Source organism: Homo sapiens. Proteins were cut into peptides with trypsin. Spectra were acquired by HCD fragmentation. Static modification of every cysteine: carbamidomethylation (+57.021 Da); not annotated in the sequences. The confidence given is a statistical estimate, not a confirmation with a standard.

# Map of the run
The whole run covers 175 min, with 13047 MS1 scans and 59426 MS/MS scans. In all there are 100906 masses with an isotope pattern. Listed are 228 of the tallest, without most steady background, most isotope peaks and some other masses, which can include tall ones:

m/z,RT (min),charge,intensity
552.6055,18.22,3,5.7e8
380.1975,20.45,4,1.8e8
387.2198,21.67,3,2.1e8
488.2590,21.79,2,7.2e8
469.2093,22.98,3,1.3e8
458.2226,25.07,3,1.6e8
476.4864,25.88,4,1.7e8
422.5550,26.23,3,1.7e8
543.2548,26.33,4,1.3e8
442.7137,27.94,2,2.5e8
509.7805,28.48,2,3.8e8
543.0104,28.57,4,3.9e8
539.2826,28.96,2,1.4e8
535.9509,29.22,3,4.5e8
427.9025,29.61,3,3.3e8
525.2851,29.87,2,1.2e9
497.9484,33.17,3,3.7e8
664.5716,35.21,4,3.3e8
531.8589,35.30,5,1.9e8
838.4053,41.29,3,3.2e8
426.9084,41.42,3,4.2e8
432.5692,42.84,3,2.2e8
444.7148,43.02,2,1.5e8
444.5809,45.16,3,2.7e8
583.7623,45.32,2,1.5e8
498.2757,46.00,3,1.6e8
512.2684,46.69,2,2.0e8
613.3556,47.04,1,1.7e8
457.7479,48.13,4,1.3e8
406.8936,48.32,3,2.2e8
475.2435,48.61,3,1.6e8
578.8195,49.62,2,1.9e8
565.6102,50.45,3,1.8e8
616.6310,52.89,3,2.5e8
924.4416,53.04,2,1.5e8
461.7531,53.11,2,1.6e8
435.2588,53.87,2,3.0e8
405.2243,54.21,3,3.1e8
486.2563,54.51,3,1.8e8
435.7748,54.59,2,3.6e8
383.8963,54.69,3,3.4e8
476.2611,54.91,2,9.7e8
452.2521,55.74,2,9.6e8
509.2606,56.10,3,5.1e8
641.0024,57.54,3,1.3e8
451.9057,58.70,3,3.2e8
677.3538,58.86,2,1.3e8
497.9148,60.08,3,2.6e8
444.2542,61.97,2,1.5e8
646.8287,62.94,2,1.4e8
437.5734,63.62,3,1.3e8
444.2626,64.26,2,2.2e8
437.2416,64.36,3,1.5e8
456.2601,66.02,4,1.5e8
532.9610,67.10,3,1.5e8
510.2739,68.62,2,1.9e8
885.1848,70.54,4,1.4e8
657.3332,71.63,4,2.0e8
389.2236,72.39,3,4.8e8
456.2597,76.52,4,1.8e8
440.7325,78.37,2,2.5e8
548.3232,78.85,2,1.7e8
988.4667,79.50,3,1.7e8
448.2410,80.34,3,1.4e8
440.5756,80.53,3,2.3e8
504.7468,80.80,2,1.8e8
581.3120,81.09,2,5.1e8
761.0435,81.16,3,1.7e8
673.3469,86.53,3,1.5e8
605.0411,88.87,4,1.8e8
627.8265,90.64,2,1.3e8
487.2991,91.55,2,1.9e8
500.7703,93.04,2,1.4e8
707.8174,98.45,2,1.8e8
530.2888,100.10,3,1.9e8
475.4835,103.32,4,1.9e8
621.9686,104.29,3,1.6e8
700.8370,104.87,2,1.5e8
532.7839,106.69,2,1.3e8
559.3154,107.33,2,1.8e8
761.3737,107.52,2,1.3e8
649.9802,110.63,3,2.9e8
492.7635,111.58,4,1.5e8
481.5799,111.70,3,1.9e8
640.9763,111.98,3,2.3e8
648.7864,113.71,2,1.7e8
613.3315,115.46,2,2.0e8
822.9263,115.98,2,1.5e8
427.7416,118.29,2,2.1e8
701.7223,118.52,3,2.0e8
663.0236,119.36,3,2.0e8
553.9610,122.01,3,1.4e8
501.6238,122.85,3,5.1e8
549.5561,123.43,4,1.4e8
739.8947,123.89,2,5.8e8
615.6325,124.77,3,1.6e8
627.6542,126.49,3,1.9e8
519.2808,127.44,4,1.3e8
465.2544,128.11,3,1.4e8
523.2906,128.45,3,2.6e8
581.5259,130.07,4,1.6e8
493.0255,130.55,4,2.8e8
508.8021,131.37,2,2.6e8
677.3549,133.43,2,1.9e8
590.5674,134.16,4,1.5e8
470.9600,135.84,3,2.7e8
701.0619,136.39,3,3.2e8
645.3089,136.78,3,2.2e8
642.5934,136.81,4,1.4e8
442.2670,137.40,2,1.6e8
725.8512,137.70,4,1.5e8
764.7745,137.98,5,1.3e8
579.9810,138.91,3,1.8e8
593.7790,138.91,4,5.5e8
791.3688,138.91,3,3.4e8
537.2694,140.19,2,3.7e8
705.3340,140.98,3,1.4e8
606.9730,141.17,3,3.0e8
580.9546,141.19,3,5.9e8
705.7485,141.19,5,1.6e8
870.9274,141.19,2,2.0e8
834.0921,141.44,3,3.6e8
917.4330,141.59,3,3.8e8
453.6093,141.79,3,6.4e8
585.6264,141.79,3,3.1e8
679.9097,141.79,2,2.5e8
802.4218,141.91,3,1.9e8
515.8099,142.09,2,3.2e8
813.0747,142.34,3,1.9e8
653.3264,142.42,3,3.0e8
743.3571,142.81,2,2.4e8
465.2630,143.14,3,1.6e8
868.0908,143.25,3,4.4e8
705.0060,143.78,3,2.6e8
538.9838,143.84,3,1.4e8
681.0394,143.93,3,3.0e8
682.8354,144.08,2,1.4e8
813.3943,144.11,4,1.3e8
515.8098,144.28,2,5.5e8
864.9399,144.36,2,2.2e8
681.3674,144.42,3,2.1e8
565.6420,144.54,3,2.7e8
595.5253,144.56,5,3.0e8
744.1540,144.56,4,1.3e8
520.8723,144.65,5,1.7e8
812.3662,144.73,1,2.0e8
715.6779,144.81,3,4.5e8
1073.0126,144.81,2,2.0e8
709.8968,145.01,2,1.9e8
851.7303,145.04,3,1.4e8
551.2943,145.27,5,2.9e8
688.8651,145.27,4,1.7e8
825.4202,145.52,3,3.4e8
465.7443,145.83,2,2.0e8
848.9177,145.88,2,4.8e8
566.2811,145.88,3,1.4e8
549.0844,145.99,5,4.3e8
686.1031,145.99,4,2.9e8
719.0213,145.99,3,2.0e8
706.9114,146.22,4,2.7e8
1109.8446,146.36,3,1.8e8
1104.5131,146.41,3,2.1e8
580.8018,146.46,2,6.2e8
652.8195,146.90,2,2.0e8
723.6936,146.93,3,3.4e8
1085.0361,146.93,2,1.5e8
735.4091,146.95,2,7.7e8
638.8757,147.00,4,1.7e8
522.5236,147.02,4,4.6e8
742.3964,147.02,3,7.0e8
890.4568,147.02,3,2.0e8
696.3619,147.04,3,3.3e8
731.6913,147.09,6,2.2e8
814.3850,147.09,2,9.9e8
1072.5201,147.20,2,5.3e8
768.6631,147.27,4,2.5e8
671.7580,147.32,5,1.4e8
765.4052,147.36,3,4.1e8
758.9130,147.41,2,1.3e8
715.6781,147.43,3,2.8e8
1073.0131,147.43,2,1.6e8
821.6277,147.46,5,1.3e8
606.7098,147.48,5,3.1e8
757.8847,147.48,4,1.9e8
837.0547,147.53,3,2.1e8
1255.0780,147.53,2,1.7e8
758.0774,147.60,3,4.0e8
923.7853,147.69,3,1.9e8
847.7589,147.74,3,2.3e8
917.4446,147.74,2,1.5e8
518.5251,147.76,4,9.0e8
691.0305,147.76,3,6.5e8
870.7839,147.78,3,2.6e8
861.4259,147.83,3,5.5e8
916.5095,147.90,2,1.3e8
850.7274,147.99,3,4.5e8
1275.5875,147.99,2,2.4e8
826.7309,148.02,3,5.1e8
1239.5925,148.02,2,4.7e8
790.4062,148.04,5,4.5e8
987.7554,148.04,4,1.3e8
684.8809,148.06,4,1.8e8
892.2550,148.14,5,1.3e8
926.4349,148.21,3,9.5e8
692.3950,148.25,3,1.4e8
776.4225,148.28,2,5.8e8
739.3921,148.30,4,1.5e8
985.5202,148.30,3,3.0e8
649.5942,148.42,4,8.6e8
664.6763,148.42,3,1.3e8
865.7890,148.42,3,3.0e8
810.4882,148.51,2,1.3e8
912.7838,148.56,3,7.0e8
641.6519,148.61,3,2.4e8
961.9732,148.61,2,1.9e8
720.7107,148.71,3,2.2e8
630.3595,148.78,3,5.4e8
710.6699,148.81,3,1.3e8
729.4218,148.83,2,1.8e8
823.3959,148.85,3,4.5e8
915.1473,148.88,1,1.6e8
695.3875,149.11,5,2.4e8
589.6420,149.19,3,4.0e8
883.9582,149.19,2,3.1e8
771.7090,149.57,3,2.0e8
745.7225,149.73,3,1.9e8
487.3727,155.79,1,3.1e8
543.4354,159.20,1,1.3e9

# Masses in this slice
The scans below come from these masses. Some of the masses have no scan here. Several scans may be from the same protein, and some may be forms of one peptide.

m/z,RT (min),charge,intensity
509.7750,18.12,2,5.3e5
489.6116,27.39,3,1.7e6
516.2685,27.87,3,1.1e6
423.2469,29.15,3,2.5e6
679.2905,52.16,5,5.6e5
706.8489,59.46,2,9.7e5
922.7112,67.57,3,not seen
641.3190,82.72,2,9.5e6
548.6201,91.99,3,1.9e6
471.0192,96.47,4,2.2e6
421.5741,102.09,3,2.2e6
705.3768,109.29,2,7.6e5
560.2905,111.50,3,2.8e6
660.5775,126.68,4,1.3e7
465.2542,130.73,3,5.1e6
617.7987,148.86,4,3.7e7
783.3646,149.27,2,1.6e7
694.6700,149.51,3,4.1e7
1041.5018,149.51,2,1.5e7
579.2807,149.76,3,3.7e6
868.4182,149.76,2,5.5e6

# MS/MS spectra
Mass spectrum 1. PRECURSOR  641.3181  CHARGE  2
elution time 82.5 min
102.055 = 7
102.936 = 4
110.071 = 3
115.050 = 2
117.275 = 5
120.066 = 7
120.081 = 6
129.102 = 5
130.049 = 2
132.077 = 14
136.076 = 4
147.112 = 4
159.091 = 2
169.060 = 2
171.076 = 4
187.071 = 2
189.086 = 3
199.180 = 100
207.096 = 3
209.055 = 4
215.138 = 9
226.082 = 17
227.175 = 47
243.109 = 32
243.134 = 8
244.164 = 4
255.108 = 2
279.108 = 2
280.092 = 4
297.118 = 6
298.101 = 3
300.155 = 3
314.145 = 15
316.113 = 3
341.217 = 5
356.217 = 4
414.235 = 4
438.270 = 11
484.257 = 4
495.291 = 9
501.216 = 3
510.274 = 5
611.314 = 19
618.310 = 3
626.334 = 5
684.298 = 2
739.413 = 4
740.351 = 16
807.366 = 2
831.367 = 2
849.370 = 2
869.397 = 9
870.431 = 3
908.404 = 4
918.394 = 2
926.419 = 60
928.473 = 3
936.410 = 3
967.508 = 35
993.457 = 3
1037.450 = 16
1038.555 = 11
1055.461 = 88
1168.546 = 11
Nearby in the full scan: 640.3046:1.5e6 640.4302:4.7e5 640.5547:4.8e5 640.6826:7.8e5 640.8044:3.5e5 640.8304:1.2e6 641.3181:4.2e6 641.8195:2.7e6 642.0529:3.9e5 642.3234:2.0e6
Candidates:
1. LLEGEETRFST, probability 99%
Peaks accounted for: y1-H2O = 102.055, y1 = 120.066, F immonium = 120.081, internal EG-H2O = 169.060, internal EG = 187.071, y2-H2O = 189.086, a2 = 199.180, y2 = 207.096, internal LE-CO = 215.138, b2 = 227.175, internal LE = 243.134, internal EGE-H2O = 298.101, internal LEG = 300.155, internal EGE = 316.113, b3 = 356.217, y5 = 611.314, y6 = 740.351, y7 = 869.397, y8-H2O = 908.404, y8 = 926.419, b8 = 928.473, y9-H2O = 1037.450, y9 = 1055.461, y10 = 1168.546

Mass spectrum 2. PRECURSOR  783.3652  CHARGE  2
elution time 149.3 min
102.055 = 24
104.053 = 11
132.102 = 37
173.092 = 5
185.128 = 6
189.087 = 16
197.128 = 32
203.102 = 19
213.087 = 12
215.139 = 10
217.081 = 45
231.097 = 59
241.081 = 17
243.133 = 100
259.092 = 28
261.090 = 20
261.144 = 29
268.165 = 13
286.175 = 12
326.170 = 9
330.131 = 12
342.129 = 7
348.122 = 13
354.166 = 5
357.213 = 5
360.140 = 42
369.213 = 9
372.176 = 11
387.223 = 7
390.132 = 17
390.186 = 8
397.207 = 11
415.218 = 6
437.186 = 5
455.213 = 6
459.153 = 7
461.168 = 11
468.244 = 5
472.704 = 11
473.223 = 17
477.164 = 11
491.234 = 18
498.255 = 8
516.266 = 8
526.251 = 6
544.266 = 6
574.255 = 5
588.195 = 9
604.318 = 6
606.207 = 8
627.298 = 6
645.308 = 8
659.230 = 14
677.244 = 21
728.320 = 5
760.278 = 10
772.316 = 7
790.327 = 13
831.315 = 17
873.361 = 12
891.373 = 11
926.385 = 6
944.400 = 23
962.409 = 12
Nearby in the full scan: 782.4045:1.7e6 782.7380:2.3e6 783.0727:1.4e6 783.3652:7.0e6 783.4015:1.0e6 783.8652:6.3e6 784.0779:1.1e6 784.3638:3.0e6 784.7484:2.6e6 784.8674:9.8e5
Candidates:
1. SEMEEALTAITEEL, probability 99%
Peaks accounted for: E immonium = 102.055, M immonium = 104.053, y1 = 132.102, internal TA = 173.092, internal AL = 185.128, a2 = 189.087, internal LT-H2O = 197.128, internal TE-CO = 203.102, internal TE-H2O = 213.087, internal LT = 215.139, b2 = 217.081, internal TE = 231.097, internal EE-H2O = 241.081, y2-H2O = 243.133, internal EE = 259.092, internal EM = 261.090, y2 = 261.144, internal ALT-H2O = 268.165, internal ALT = 286.175, internal EEA = 330.131, internal TEE-H2O = 342.129, b3 = 348.122, internal ALTA = 357.213, internal TEE = 360.140, y3-H2O = 372.176, internal TAIT = 387.223, internal EME = 390.132, y3 = 390.186, internal EALT = 415.218, b4-H2O = 459.153, internal MEEA = 461.168, y4-H2O = 473.223, b4 = 477.164, y4 = 491.234, b5-H2O = 588.195, y5 = 604.318, b5 = 606.207, b6-H2O = 659.230, b6 = 677.244, b7-H2O = 772.316, b7 = 790.327, b8-H2O = 873.361, b8 = 891.373, b9-H2O = 944.400, b9 = 962.409

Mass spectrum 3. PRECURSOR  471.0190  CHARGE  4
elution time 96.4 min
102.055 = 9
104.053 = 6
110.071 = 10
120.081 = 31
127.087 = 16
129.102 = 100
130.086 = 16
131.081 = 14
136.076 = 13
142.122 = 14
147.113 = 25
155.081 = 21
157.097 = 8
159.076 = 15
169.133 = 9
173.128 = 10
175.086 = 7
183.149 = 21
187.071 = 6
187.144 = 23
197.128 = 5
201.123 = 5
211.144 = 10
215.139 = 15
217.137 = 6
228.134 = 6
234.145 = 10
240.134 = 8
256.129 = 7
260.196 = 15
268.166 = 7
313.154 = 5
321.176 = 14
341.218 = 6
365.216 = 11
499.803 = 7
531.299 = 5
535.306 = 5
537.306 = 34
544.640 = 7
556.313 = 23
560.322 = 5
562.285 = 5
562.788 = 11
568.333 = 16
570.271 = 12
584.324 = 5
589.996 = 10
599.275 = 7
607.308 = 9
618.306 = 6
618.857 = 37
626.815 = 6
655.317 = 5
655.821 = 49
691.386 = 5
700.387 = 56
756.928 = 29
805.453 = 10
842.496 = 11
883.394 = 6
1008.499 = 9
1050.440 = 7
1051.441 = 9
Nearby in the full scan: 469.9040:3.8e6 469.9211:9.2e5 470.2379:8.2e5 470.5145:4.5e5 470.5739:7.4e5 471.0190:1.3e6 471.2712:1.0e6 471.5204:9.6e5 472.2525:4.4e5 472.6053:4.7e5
Candidates:
1. ITGPLYTHRPPITISSK, probability 99%
Peaks accounted for: H immonium = 110.071, internal GP-CO = 127.087, y1-H2O = 129.102, y1-NH3 = 130.086, internal TG-CO = 131.081, Y immonium = 136.076, y1 = 147.113, internal GP = 155.081, internal TG = 159.076, internal IS-CO = 173.128, internal PL-CO = 183.149, a2 = 187.144, b2-H2O = 197.128, internal IS = 201.123, internal PL = 211.144, b2 = 215.139, y2 = 234.145, internal TGP = 256.129, internal GPL = 268.166, y3 = 321.176, y9^2 = 499.803, y5 = 535.306, y14^3 = 537.306, y15^3 = 556.313, y10^2 = 568.333, y16^3 = 589.996, y11^2 = 618.857, y12-H2O^2 = 691.386, y12^2 = 700.387, y13^2 = 756.928, y14^2 = 805.453, y8 = 842.496

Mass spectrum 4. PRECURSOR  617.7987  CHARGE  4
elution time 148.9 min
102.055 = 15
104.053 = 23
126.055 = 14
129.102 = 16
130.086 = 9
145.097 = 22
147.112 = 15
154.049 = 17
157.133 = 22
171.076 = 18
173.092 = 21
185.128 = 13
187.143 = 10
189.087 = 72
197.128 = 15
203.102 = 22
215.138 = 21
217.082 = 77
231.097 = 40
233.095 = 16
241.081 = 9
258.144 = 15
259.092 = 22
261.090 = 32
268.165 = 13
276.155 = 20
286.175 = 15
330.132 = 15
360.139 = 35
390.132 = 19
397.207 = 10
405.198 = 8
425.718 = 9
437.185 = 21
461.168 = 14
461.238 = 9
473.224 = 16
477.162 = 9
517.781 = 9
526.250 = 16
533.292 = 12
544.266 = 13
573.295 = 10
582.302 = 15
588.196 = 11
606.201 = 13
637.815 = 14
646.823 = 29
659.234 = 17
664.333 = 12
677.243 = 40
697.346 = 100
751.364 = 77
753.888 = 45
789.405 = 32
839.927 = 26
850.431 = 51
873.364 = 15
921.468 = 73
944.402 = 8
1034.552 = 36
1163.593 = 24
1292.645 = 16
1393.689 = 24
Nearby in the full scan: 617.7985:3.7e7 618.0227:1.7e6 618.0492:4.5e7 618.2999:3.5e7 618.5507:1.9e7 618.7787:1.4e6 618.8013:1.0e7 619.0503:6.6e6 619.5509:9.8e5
Relative to scan 2, the neutral mass is about 902.45 Da heavier. The peaks in common include scan 2's b2, b4, b5 and b6. Shifted by that mass: scan 2's y1 to 1034.552 (y9 here), y2 to 1163.593 (y10 here), y3 to 1292.645 (y11 here), y4 to 1393.689 (y12 here).
Candidates:
1. SEMEEALTAITEELAVSMKEEK, probability 99%
Peaks accounted for: E immonium = 102.055, M immonium = 104.053, y1-H2O = 129.102, y1-NH3 = 130.086, internal TA-CO = 145.097, y1 = 147.112, internal AL-CO = 157.133, internal TA = 173.092, internal AL = 185.128, internal LT-CO = 187.143, a2 = 189.087, internal LT-H2O = 197.128, y3^2 = 203.102, internal LT = 215.138, b2 = 217.082, internal TE = 231.097, internal EM-CO = 233.095, internal EE-H2O = 241.081, y2-H2O = 258.144, internal EE = 259.092, internal EM = 261.090, internal ALT-H2O = 268.165, y2 = 276.155, internal ALT = 286.175, internal TEE = 360.139, internal EME = 390.132, y3 = 405.198, y7^2 = 425.718, internal MEEA = 461.168, y8^2 = 461.238, internal ITEE = 473.224, b4 = 477.162, y9^2 = 517.781, y4 = 533.292, y10-H2O^2 = 573.295, y10^2 = 582.302, b5-H2O = 588.196, b5 = 606.201, y11-H2O^2 = 637.815, y11^2 = 646.823, b6-H2O = 659.234, y5 = 664.333, b6 = 677.243, y12^2 = 697.346, y6 = 751.364, y13^2 = 753.888, y14^2 = 789.405, y15^2 = 839.927, y7 = 850.431, b8-H2O = 873.364, y8 = 921.468, b9-H2O = 944.402, y9 = 1034.552, y10 = 1163.593, y11 = 1292.645, y12 = 1393.689

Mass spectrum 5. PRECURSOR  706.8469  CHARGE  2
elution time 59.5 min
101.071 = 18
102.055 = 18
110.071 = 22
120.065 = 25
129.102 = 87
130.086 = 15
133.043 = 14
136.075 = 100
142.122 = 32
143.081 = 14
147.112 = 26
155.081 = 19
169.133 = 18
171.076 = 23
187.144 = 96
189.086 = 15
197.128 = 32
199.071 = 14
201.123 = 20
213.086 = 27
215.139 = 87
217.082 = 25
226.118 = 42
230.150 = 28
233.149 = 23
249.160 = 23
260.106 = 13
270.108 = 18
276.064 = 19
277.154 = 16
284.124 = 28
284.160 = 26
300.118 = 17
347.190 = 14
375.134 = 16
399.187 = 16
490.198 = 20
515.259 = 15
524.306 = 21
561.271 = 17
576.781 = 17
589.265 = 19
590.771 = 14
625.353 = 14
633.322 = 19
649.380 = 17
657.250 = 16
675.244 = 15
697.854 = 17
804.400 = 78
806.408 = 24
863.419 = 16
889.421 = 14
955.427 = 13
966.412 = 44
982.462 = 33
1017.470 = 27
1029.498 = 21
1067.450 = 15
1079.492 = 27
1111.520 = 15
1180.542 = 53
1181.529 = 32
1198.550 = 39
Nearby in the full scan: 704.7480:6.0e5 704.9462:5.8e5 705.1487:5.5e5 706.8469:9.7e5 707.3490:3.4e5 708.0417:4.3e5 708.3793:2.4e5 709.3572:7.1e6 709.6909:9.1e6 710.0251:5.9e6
Candidates:
1. ITSEGGDGATKYIT, probability 99%
Peaks accounted for: y1-H2O = 102.055, y1 = 120.065, Y immonium = 136.075, a2 = 187.144, b2-H2O = 197.128, b2 = 215.139, y2 = 233.149, b3-H2O = 284.160, y4 = 524.306, b12^2 = 590.771, y5 = 625.353, b11 = 1017.470, y11 = 1111.520, b12 = 1180.542, y12-NH3 = 1181.529, y12 = 1198.550

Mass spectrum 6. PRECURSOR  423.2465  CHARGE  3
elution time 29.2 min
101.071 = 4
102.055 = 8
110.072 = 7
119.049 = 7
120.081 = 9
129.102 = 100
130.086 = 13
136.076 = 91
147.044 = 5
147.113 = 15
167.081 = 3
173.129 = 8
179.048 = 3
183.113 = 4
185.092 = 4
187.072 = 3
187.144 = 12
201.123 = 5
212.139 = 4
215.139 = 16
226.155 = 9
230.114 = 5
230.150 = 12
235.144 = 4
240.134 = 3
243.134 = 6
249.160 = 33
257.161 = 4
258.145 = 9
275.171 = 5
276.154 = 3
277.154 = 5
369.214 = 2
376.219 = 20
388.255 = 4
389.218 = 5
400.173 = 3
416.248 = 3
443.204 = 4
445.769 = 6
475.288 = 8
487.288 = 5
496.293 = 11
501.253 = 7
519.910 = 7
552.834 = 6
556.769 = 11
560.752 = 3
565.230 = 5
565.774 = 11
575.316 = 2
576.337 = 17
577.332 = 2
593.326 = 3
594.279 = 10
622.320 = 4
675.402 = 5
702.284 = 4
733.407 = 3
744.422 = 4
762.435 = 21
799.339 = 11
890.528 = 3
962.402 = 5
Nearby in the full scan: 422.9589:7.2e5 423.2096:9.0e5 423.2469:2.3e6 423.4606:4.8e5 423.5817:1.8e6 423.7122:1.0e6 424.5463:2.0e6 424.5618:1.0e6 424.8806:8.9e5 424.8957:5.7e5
Candidates:
1. YITKSVTVTQK, probability 99%
Peaks accounted for: Q immonium = 101.071, y1-H2O = 129.102, y1-NH3 = 130.086, Y immonium = 136.076, y1 = 147.113, internal VT-CO = 173.129, internal VT-H2O = 183.113, internal IT-CO = 187.144, internal VT = 201.123, internal TK-H2O = 212.139, internal IT = 215.139, internal TQ = 230.114, internal TK = 230.150, a2 = 249.160, y2-H2O = 257.161, y2-NH3 = 258.145, y2 = 275.171, b2 = 277.154, y3 = 376.219, internal TKSV = 416.248, y8^2 = 445.769, y4 = 475.288, y9-H2O^2 = 487.288, y9^2 = 496.293, y10^2 = 552.834, b5-H2O = 575.316, y5 = 576.337, b5 = 593.326, y6 = 675.402, y7-H2O = 744.422, y7 = 762.435, y8 = 890.528

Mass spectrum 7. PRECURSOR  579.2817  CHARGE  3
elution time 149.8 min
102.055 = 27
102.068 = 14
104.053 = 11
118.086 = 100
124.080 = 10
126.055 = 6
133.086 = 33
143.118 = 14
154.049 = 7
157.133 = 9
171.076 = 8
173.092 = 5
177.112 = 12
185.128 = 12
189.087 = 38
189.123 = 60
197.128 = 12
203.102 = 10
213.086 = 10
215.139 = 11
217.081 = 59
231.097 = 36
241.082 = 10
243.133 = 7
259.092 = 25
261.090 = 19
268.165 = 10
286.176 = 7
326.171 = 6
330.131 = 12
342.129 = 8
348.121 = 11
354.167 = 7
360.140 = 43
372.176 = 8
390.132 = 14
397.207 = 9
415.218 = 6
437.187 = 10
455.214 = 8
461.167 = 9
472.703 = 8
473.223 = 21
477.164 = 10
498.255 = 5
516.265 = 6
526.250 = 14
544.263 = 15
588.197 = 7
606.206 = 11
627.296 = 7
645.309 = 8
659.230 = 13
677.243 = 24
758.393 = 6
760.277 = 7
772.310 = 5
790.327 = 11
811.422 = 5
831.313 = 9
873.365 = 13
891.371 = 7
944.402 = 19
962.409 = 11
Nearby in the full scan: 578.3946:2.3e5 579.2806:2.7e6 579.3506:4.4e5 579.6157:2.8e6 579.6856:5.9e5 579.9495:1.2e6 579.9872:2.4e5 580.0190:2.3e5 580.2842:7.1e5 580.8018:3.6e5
Compared with scan 2, this peptide measures about 170.11 Da heavier. Recurring here: scan 2's b2, b3, b4, b5, b6, b7, b8 and b9.
Candidates:
1. SEMEEALTAITEELAV, probability 99%
Peaks accounted for: E immonium = 102.055, M immonium = 104.053, y1 = 118.086, internal AL-CO = 157.133, internal TA = 173.092, internal AL = 185.128, a2 = 189.087, y2 = 189.123, internal LT-H2O = 197.128, internal TE-CO = 203.102, internal TE-H2O = 213.086, internal LT = 215.139, b2 = 217.081, internal TE = 231.097, internal EE-H2O = 241.082, internal EL = 243.133, internal EE = 259.092, internal EM = 261.090, internal ALT-H2O = 268.165, internal ALT = 286.176, internal EEA = 330.131, internal TEE-H2O = 342.129, b3 = 348.121, internal EEL-H2O = 354.167, internal TEE = 360.140, internal EEL = 372.176, internal EME = 390.132, internal EALT = 415.218, internal MEEA = 461.167, internal ITEE = 473.223, b4 = 477.164, b5-H2O = 588.197, b5 = 606.206, b6-H2O = 659.230, b6 = 677.243, b7-H2O = 772.310, b7 = 790.327, b8-H2O = 873.365, b8 = 891.371, b9-H2O = 944.402, b9 = 962.409

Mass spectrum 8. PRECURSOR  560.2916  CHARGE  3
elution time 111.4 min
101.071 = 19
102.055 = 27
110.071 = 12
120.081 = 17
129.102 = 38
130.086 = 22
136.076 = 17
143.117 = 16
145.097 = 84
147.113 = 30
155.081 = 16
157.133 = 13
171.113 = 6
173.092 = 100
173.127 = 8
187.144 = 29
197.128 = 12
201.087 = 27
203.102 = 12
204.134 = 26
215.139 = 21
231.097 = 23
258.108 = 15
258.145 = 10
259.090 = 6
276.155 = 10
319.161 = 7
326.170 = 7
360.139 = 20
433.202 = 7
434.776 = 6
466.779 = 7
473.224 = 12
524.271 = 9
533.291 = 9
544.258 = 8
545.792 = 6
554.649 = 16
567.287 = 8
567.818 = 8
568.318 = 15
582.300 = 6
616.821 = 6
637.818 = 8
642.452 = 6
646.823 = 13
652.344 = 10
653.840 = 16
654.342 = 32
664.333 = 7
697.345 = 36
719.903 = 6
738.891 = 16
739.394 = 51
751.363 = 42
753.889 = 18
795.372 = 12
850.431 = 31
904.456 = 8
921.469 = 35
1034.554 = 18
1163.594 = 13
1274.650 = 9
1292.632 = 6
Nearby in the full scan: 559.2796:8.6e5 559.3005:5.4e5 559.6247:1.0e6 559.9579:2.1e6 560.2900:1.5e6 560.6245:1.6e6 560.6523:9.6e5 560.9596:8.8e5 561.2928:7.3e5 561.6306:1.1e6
Relative to scan 4, the neutral mass is about 789.31 Da lighter. Shared peaks include scan 4's y8, y9, y10, y10^2, y11, y11^2, y12^2 and y13^2.
Candidates:
1. TAITEELAVSMKEEK, probability 99%
Peaks accounted for: E immonium = 102.055, y1-H2O = 129.102, y1-NH3 = 130.086, internal AV-CO = 143.117, a2 = 145.097, y1 = 147.113, b2-H2O = 155.081, internal AV = 171.113, b2 = 173.092, internal IT-CO = 187.144, internal IT-H2O = 197.128, y3^2 = 203.102, internal IT = 215.139, internal TE = 231.097, y2-H2O = 258.145, internal EE = 259.090, y2 = 276.155, internal TEE = 360.139, internal ITEE = 473.224, y4 = 533.291, y10^2 = 582.300, y11-H2O^2 = 637.818, y11^2 = 646.823, y5 = 664.333, y12^2 = 697.345, y6 = 751.363, y13^2 = 753.889, y7 = 850.431, y8 = 921.469, y9 = 1034.554, y10 = 1163.594, b12 = 1274.650, y11 = 1292.632

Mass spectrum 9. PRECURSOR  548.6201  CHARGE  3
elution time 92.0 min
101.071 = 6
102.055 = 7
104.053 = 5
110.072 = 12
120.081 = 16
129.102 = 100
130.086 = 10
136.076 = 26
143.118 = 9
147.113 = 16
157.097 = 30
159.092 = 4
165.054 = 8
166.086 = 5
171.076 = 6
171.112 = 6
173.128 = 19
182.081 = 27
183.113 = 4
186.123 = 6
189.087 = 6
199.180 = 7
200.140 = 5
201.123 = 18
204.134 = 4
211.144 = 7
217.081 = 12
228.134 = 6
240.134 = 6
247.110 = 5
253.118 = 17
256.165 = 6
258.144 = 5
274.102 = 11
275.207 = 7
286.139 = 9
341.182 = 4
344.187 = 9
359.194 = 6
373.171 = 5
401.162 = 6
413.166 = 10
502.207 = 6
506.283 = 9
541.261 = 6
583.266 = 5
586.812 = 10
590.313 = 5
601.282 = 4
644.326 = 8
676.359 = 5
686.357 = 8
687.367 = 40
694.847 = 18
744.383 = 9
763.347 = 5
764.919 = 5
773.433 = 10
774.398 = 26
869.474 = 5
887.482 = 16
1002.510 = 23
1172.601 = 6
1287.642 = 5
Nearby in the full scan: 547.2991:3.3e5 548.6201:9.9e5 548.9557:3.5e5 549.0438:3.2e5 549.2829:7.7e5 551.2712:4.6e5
Candidates:
1. GVVTN(deam)GLDLSPADEKK, probability 99%
Peaks accounted for: E immonium = 102.055, a2 = 129.102, y1-NH3 = 130.086, internal GL-CO = 143.118, y1 = 147.113, b2 = 157.097, internal GL = 171.112, internal VT-CO = 173.128, internal VT-H2O = 183.113, internal TN(deam)-CO = 189.087, internal VT = 201.123, internal TN(deam) = 217.081, internal EK-H2O = 240.134, b3 = 256.165, internal EK = 258.144, internal TN(deam)G = 274.102, y2 = 275.207, internal N(deam)GL = 286.139, y6^2 = 344.187, internal DEK = 373.171, internal PADE = 413.166, internal PADEK = 541.261, y11^2 = 586.812, y5 = 590.313, y12^2 = 644.326, y6 = 687.367, y13^2 = 694.847, y14^2 = 744.383, y7 = 774.398, y8-H2O = 869.474, y8 = 887.482, y9 = 1002.510, y12 = 1287.642

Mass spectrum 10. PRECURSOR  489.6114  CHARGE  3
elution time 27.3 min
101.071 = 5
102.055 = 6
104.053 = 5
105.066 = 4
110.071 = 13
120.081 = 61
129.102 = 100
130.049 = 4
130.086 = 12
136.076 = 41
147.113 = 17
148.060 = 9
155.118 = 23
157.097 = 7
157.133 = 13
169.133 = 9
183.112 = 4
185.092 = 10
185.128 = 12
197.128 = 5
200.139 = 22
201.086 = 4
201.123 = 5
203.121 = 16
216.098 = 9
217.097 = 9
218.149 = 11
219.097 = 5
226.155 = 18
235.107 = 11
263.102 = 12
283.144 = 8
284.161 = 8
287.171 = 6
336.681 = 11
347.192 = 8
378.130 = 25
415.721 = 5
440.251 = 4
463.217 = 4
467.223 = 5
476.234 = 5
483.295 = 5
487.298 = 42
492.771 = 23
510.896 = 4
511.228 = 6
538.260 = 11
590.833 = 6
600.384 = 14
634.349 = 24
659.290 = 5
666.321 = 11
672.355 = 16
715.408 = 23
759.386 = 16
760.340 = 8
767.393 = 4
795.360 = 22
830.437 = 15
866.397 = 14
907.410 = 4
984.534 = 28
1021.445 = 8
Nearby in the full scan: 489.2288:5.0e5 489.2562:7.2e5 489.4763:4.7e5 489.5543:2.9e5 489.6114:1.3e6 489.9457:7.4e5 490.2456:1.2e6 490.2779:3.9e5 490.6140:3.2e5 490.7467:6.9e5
Candidates:
1. AKSPVPKSPVEEAK, probability 99%
Peaks accounted for: E immonium = 102.055, y1-H2O = 129.102, y1-NH3 = 130.086, y1 = 147.113, b2-NH3 = 183.112, b2 = 200.139, y2-NH3 = 201.123, y2 = 218.149, internal SPV = 284.161, b3 = 287.171, y6^2 = 336.681, y3 = 347.192, y4 = 476.234, b5 = 483.295, b10-H2O^2 = 487.298, y9^2 = 492.771, y11^2 = 590.833, y12^2 = 634.349, y6 = 672.355, y7 = 759.386, y9 = 984.534

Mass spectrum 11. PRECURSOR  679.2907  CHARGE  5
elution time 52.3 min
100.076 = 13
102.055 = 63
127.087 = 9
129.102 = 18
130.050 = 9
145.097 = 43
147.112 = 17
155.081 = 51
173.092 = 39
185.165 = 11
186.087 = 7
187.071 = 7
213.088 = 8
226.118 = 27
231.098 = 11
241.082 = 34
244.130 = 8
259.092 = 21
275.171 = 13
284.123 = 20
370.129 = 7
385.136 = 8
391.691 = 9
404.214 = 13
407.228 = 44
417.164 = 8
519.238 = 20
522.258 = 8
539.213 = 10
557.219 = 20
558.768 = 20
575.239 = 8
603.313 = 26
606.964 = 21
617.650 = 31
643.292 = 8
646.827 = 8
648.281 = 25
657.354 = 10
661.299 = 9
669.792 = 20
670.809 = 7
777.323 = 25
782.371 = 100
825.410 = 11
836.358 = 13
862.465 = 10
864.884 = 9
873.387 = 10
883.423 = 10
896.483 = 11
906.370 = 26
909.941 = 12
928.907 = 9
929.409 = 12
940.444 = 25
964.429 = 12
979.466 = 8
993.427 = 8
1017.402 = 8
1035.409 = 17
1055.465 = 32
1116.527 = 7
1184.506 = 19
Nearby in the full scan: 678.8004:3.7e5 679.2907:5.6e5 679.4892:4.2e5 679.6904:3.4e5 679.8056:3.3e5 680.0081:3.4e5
Candidates:
1. ATAPEVKEEEGEKEEEEGQEEEEEEDEGAK, probability 90%
Peaks accounted for: E immonium = 102.055, y1-H2O = 129.102, a2 = 145.097, y1 = 147.112, b2-H2O = 155.081, b2 = 173.092, b3-H2O = 226.118, b3 = 244.130, y3 = 275.171, y4 = 404.214, y5 = 519.238, y6 = 648.281, y7 = 777.323, y8 = 906.370, y9-H2O = 1017.402, y9 = 1035.409

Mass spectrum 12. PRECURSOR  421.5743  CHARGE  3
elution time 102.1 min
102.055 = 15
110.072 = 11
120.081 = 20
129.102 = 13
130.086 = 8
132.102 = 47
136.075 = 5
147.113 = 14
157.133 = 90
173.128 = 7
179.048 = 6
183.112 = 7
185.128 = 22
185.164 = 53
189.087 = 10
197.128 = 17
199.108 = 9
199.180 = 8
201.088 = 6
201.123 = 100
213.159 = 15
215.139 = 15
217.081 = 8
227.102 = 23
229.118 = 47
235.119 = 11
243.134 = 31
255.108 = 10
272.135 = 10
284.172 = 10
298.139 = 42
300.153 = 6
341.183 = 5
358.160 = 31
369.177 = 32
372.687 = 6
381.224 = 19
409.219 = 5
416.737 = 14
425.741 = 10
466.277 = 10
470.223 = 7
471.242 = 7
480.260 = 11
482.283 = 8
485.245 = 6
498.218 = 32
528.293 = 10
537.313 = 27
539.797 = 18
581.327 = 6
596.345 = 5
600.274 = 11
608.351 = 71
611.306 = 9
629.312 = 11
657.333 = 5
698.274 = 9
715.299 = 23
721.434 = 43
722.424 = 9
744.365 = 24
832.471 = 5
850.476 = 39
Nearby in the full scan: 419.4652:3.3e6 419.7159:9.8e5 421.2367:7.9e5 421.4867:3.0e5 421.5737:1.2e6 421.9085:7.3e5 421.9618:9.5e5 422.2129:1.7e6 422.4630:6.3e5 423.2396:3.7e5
Candidates:
1. ALDIEIAAYRK, probability 99%
Peaks accounted for: E immonium = 102.055, y1-H2O = 129.102, y1-NH3 = 130.086, Y immonium = 136.075, y1 = 147.113, a2 = 157.133, b2 = 185.128, b3 = 300.153, internal DIE = 358.160, y7-H2O^2 = 416.737, y7^2 = 425.741, y3 = 466.277, internal LDIE = 471.242, y8^2 = 482.283, y4 = 537.313, y9^2 = 539.797, y10^2 = 596.345, y5 = 608.351, y6 = 721.434, y7-H2O = 832.471, y7 = 850.476

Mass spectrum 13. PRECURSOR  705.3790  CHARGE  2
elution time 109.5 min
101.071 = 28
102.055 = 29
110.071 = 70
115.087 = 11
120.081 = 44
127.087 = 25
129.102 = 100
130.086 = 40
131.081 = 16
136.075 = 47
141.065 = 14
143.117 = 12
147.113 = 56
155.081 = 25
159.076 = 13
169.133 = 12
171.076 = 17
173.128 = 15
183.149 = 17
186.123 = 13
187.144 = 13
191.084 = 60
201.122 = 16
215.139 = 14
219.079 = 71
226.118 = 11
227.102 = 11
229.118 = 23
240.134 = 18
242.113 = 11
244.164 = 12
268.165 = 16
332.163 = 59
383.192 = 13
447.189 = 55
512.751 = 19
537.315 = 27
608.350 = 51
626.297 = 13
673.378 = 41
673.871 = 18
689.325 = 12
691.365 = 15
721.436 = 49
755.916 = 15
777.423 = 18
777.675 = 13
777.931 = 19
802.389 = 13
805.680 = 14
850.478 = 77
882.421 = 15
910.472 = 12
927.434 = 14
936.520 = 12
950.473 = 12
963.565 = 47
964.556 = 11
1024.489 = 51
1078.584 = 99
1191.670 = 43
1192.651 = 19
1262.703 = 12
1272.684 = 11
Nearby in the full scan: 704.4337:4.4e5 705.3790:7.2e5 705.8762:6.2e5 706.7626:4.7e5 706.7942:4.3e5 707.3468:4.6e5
Compared with scan 12, this peptide measures about 147.04 Da heavier. Recurring here: scan 12's y1, y4, y5, y6 and y7. Shifted by that mass: scan 12's b2 to 332.163 (b3 here), b3 to 447.189 (b4 here).
Candidates:
1. M(ox)ALDIEIAAYRK, probability 99%
Peaks accounted for: E immonium = 102.055, y1-H2O = 129.102, y1-NH3 = 130.086, Y immonium = 136.075, y1 = 147.113, b2-CH4SO = 155.081, a2 = 191.084, internal LD-CO = 201.122, b2 = 219.079, internal LD = 229.118, b3-CH4SO = 268.165, b3 = 332.163, b4-CH4SO = 383.192, b4 = 447.189, y4 = 537.315, y5 = 608.350, prec-CH4SO^2 = 673.378, b6 = 689.325, y6 = 721.436, b7 = 802.389, y7 = 850.478, y8 = 963.565, y9 = 1078.584, y10 = 1191.670, y11 = 1262.703

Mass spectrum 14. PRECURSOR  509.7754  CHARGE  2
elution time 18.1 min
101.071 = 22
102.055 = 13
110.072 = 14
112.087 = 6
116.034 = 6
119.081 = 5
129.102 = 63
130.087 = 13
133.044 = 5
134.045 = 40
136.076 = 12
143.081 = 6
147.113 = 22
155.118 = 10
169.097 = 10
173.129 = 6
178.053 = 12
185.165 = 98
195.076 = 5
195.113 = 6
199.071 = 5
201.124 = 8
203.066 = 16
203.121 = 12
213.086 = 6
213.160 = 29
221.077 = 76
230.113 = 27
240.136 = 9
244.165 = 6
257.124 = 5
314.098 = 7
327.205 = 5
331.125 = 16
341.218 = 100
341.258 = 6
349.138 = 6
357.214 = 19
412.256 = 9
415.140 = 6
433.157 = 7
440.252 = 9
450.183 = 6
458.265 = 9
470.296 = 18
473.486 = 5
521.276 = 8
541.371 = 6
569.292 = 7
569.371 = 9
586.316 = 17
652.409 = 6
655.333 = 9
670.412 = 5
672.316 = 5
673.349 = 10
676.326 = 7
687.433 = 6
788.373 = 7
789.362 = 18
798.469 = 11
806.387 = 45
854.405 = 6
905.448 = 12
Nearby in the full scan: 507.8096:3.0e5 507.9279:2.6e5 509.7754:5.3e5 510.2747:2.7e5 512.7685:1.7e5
Candidates:
1. IVKEVTQSD, probability 99%
Peaks accounted for: Q immonium = 101.071, E immonium = 102.055, y1-H2O = 116.034, y1 = 134.045, internal VT-CO = 173.129, a2 = 185.165, internal VT = 201.124, y2-H2O = 203.066, b2 = 213.160, y2 = 221.077, internal TQ = 230.113, y3-H2O = 331.125, b3 = 341.258, y3 = 349.138, internal VKE = 357.214, y4-NH3 = 433.157, y4 = 450.183, b4 = 470.296, a5 = 541.371, b5 = 569.371, b6-H2O = 652.409, b6 = 670.412, y7-H2O = 788.373, y7-NH3 = 789.362, b7 = 798.469, y7 = 806.387, y8 = 905.448

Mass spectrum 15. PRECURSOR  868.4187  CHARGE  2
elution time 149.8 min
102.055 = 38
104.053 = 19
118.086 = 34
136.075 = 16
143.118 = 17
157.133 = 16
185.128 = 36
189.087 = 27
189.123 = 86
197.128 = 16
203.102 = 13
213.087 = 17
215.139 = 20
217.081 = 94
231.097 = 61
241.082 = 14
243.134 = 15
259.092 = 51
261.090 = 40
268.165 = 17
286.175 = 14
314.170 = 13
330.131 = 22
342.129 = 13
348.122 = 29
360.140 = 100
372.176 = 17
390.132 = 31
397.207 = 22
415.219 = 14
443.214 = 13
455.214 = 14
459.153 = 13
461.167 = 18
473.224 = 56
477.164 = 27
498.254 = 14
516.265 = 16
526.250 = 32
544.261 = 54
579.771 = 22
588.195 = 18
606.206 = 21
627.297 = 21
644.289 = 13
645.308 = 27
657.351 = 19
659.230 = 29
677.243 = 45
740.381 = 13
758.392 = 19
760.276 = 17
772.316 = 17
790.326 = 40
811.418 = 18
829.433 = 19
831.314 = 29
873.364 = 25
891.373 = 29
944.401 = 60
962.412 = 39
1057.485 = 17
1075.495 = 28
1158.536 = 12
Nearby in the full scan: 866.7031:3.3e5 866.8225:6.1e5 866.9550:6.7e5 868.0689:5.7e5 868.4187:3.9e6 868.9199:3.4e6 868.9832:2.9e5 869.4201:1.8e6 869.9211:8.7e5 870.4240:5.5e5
Same neutral mass as scan 7, in a different charge state and at about the same time. Recurring here: scan 7's b4, b5, b6, b7, b8, b9, y1 and y2.
Candidates:
1. SEMEEALTAITEELAV, probability 99%
Peaks accounted for: E immonium = 102.055, M immonium = 104.053, y1 = 118.086, a2 = 189.087, y2 = 189.123, b2 = 217.081, internal ALT-H2O = 268.165, internal ALT = 286.175, internal EAL = 314.170, internal EEA = 330.131, internal TEE-H2O = 342.129, b3 = 348.122, internal TEE = 360.140, internal EEL = 372.176, internal EME = 390.132, internal EALT = 415.219, internal EEAL = 443.214, b4-H2O = 459.153, internal MEEA = 461.167, internal ITEE = 473.224, b4 = 477.164, b5-H2O = 588.195, b5 = 606.206, b6-H2O = 659.230, b6 = 677.243, b7-H2O = 772.316, b7 = 790.326, b8-H2O = 873.364, b8 = 891.373, b9-H2O = 944.401, b9 = 962.412, b10-H2O = 1057.485, b10 = 1075.495, b11-H2O = 1158.536

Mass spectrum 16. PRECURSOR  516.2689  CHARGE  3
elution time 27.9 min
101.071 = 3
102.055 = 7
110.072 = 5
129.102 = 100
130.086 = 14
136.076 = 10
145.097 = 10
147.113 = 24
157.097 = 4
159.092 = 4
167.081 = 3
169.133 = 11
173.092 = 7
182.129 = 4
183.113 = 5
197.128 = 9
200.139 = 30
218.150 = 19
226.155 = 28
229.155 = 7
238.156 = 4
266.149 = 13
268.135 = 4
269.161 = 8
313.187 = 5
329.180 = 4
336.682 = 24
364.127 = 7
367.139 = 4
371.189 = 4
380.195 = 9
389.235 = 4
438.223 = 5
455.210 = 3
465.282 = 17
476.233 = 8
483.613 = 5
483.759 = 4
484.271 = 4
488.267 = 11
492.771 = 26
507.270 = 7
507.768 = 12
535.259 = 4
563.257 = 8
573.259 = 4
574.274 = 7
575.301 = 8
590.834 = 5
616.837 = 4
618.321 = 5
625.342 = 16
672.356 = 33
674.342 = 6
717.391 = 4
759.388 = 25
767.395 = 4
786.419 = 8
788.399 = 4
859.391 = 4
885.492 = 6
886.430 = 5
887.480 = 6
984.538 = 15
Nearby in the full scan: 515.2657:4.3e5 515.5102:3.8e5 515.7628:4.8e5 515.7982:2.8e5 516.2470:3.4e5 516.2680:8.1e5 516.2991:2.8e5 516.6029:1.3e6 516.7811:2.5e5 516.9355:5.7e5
Compared with scan 10, the neutral mass is about 79.97 Da heavier. Shared peaks include scan 10's y2, y4, y6, y6^2, y7, y9, y9^2 and y11^2. Shifted by that mass, divided by the ion's charge: scan 10's b3 to 367.139, b5 to 563.257, y12^2 to 674.342.
Candidates:
1. AKS(ph)PVPKSPVEEAK, probability 99%
Peaks accounted for: E immonium = 102.055, y1-H2O = 129.102, y1-NH3 = 130.086, y1 = 147.113, internal PV-CO = 169.133, b2-H2O = 182.129, b2-NH3 = 183.113, internal PV = 197.128, b2 = 200.139, y2 = 218.150, internal PK = 226.155, b3-H3PO4 = 269.161, internal PKS = 313.187, y3-H2O = 329.180, y6^2 = 336.682, internal S(ph)PV = 364.127, b3 = 367.139, y7-H2O^2 = 371.189, y7^2 = 380.195, b8-H3PO4^2 = 389.235, b8^2 = 438.223, internal PVEE = 455.210, b5-H3PO4 = 465.282, y4 = 476.233, prec-H3PO4^3 = 483.613, y9-H2O^2 = 483.759, y9^2 = 492.771, b5 = 563.257, y5 = 575.301, y11^2 = 590.834, y12-H3PO4^2 = 625.342, y6 = 672.356, y12^2 = 674.342, y7 = 759.388, b7 = 788.399, y8 = 887.480, y9 = 984.538

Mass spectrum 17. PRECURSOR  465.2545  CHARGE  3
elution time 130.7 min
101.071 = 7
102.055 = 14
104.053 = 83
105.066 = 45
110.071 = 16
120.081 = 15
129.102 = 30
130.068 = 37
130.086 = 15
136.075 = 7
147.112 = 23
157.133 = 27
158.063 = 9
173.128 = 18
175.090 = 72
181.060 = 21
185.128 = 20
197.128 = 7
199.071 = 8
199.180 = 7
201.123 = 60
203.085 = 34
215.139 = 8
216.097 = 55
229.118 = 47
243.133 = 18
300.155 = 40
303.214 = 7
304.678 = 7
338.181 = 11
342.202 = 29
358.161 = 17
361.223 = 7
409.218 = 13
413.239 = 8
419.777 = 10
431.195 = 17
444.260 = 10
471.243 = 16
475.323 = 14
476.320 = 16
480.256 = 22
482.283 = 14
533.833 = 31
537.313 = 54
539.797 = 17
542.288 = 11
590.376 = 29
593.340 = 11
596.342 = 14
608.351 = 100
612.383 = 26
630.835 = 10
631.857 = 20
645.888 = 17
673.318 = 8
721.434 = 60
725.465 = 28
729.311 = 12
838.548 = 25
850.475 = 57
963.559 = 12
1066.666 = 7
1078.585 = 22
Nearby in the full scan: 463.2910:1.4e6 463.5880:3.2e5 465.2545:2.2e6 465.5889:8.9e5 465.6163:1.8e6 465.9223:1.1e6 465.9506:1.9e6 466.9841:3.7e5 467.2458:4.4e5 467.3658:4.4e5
Relative to scan 13, this peptide measures about 16.00 Da lighter. Recurring here: scan 13's y1, y4, y5, y6, y7, y8 and y9. Shifted by that mass: scan 13's b2 to 203.085, b4 to 431.195, b6 to 673.318.
Candidates:
1. MALDIEIAAYRK, probability 99%
Peaks accounted for: E immonium = 102.055, M immonium = 104.053, y1-H2O = 129.102, y1-NH3 = 130.086, Y immonium = 136.075, y1 = 147.112, internal AL-CO = 157.133, a2 = 175.090, internal AL = 185.128, internal LD-CO = 201.123, b2 = 203.085, internal IE-CO = 215.139, internal LD = 229.118, internal IE = 243.133, internal ALD = 300.155, y2 = 303.214, y5^2 = 304.678, internal LDI = 342.202, internal DIE = 358.161, y6^2 = 361.223, internal ALDI = 413.239, b4 = 431.195, internal LDIE = 471.243, y8^2 = 482.283, y4 = 537.313, y9^2 = 539.797, y10^2 = 596.342, y5 = 608.351, y11^2 = 631.857, b6 = 673.318, y6 = 721.434, y7 = 850.475, y8 = 963.559, y9 = 1078.585
Another precursor seems to contribute: SQLDIIIHSLKK, 3+, precursor 465.62. Ions: b2 = 216.097, y4 = 475.323, y5 = 612.383, y6 = 725.465, y7 = 838.548, y9 = 1066.666

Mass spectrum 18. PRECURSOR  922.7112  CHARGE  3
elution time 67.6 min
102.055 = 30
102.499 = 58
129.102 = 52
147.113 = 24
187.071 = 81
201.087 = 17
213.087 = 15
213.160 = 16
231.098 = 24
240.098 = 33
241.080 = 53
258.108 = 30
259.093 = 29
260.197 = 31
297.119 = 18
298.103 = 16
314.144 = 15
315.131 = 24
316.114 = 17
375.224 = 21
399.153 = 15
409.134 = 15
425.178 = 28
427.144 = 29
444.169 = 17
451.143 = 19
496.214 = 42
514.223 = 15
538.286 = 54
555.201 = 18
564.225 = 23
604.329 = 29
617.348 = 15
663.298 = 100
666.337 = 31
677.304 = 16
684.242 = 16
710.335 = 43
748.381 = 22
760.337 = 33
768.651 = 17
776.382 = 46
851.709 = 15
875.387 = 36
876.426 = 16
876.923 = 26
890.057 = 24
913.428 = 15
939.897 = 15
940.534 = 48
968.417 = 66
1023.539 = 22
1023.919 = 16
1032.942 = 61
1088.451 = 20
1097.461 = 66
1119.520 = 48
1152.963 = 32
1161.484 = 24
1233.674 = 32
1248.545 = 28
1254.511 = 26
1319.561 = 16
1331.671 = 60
Candidates:
1. EEGEQEEGETEAEAEGEEAEAKEEK, probability 99%
Peaks accounted for: a1 = 102.055, y1-H2O = 129.102, y1 = 147.113, a2 = 231.098, internal AEG-H2O = 240.098, b2-H2O = 241.080, internal AEG = 258.108, b2 = 259.093, internal GEQ-H2O = 297.119, b3-H2O = 298.103, internal GEQ = 315.131, b3 = 316.114, b4-H2O = 427.144, internal EGEQ = 444.169, b5-H2O = 555.201, y5 = 604.329, b6-H2O = 684.242, y14^2 = 760.337, y16^2 = 875.387, y17^2 = 939.897, y18^2 = 968.417, y19-H2O^2 = 1023.919, y19^2 = 1032.942, y20-H2O^2 = 1088.451, y20^2 = 1097.461, y10 = 1119.520, y21-NH3^2 = 1152.963, y21^2 = 1161.484, y11 = 1248.545, y23^2 = 1254.511

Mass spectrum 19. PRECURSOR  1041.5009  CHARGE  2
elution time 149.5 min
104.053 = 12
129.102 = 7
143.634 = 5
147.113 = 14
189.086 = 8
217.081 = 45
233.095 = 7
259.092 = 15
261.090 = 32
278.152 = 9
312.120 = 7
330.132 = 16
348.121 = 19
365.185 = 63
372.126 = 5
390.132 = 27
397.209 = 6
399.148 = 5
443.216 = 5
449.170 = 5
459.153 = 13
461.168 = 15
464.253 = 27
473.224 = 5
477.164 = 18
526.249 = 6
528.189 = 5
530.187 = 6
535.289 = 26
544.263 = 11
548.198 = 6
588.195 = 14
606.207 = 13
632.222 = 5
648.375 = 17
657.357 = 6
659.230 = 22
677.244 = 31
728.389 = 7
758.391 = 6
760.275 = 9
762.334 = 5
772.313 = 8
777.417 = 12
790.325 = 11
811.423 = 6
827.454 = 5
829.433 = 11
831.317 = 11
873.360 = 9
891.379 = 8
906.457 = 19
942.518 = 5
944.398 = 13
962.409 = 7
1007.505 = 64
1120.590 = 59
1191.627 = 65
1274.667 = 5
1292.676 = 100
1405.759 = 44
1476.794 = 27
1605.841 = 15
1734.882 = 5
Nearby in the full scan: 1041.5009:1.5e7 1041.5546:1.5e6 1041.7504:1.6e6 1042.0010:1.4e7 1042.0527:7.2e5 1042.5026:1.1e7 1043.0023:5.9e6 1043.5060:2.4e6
Relative to scan 7, this peptide measures about 346.16 Da heavier. Shared peaks include that scan's b2, b3, b4, b5, b6, b7, b8 and b9. Moved by the same mass: scan 7's y1 to 464.253 (y4 here), y2 to 535.289 (y5 here).
Candidates:
1. SEMEEALTAITEELAVSMK, probability 99%
Peaks accounted for: M immonium = 104.053, y1-H2O = 129.102, y1 = 147.113, a2 = 189.086, b2 = 217.081, internal EM-CO = 233.095, internal EE = 259.092, internal EM = 261.090, y2 = 278.152, internal EEA-H2O = 312.120, internal EEA = 330.132, b3 = 348.121, y3 = 365.185, internal EME = 390.132, a4 = 449.170, b4-H2O = 459.153, internal MEEA = 461.168, y4 = 464.253, internal ITEE = 473.224, b4 = 477.164, y5 = 535.289, b5-H2O = 588.195, b5 = 606.207, y6 = 648.375, b6-H2O = 659.230, b6 = 677.244, a7 = 762.334, b7-H2O = 772.313, y7 = 777.417, b7 = 790.325, b8-H2O = 873.360, b8 = 891.379, y8 = 906.457, b9-H2O = 944.398, b9 = 962.409, y9 = 1007.505, y10 = 1120.590, y11 = 1191.627, y12-H2O = 1274.667, y12 = 1292.676, y13 = 1405.759, y14 = 1476.794, y15 = 1605.841, y16 = 1734.882

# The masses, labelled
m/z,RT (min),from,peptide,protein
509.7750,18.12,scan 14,IVKEVTQSD,NEFM
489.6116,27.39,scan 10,AKSPVPKSPVEEAK,NEFM
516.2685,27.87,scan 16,AKS(ph)PVPKSPVEEAK,NEFM
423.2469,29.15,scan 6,YITKSVTVTQK,NEFM
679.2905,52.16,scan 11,ATAPEVKEEEGEKEEEEGQEEEEEEDEGAK,NEFM
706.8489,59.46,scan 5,ITSEGGDGATKYIT,NEFM
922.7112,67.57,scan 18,EEGEQEEGETEAEAEGEEAEAKEEK,NEFM
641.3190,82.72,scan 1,LLEGEETRFST,NEFM (or a close relative)
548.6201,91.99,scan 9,GVVTN(deam)GLDLSPADEKK,NEFM
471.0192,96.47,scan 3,ITGPLYTHRPPITISSK,NEFM
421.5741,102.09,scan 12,ALDIEIAAYRK,NEFM (or a close relative)
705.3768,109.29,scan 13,M(ox)ALDIEIAAYRK,NEFM (or a close relative)
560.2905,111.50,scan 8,TAITEELAVSMKEEK,NEFM
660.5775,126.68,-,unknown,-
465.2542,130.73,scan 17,MALDIEIAAYRK,NEFM (or a close relative)
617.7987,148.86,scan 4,SEMEEALTAITEELAVSMKEEK,NEFM
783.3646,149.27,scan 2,SEMEEALTAITEEL,NEFM
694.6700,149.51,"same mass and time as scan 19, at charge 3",SEMEEALTAITEELAVSMK,NEFM
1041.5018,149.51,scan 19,SEMEEALTAITEELAVSMK,NEFM
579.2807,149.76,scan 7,SEMEEALTAITEELAV,NEFM
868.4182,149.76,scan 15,SEMEEALTAITEELAV,NEFM

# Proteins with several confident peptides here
- Scans 1, 2, 3, 4, 5, 6, 7, 8, 9, 10, 11, 12, 13, 14, 15, 16, 17, 18 and 19: 16 peptides of Neurofilament medium polypeptide (NEFM, P07197). These scans cover residues 392-414, 419-435, 467-488, 515-544, 562-586, 678-691, 828-843, 861-882 and 908-916 of its 916 residues. 3 of the peptides could also come from a close relative.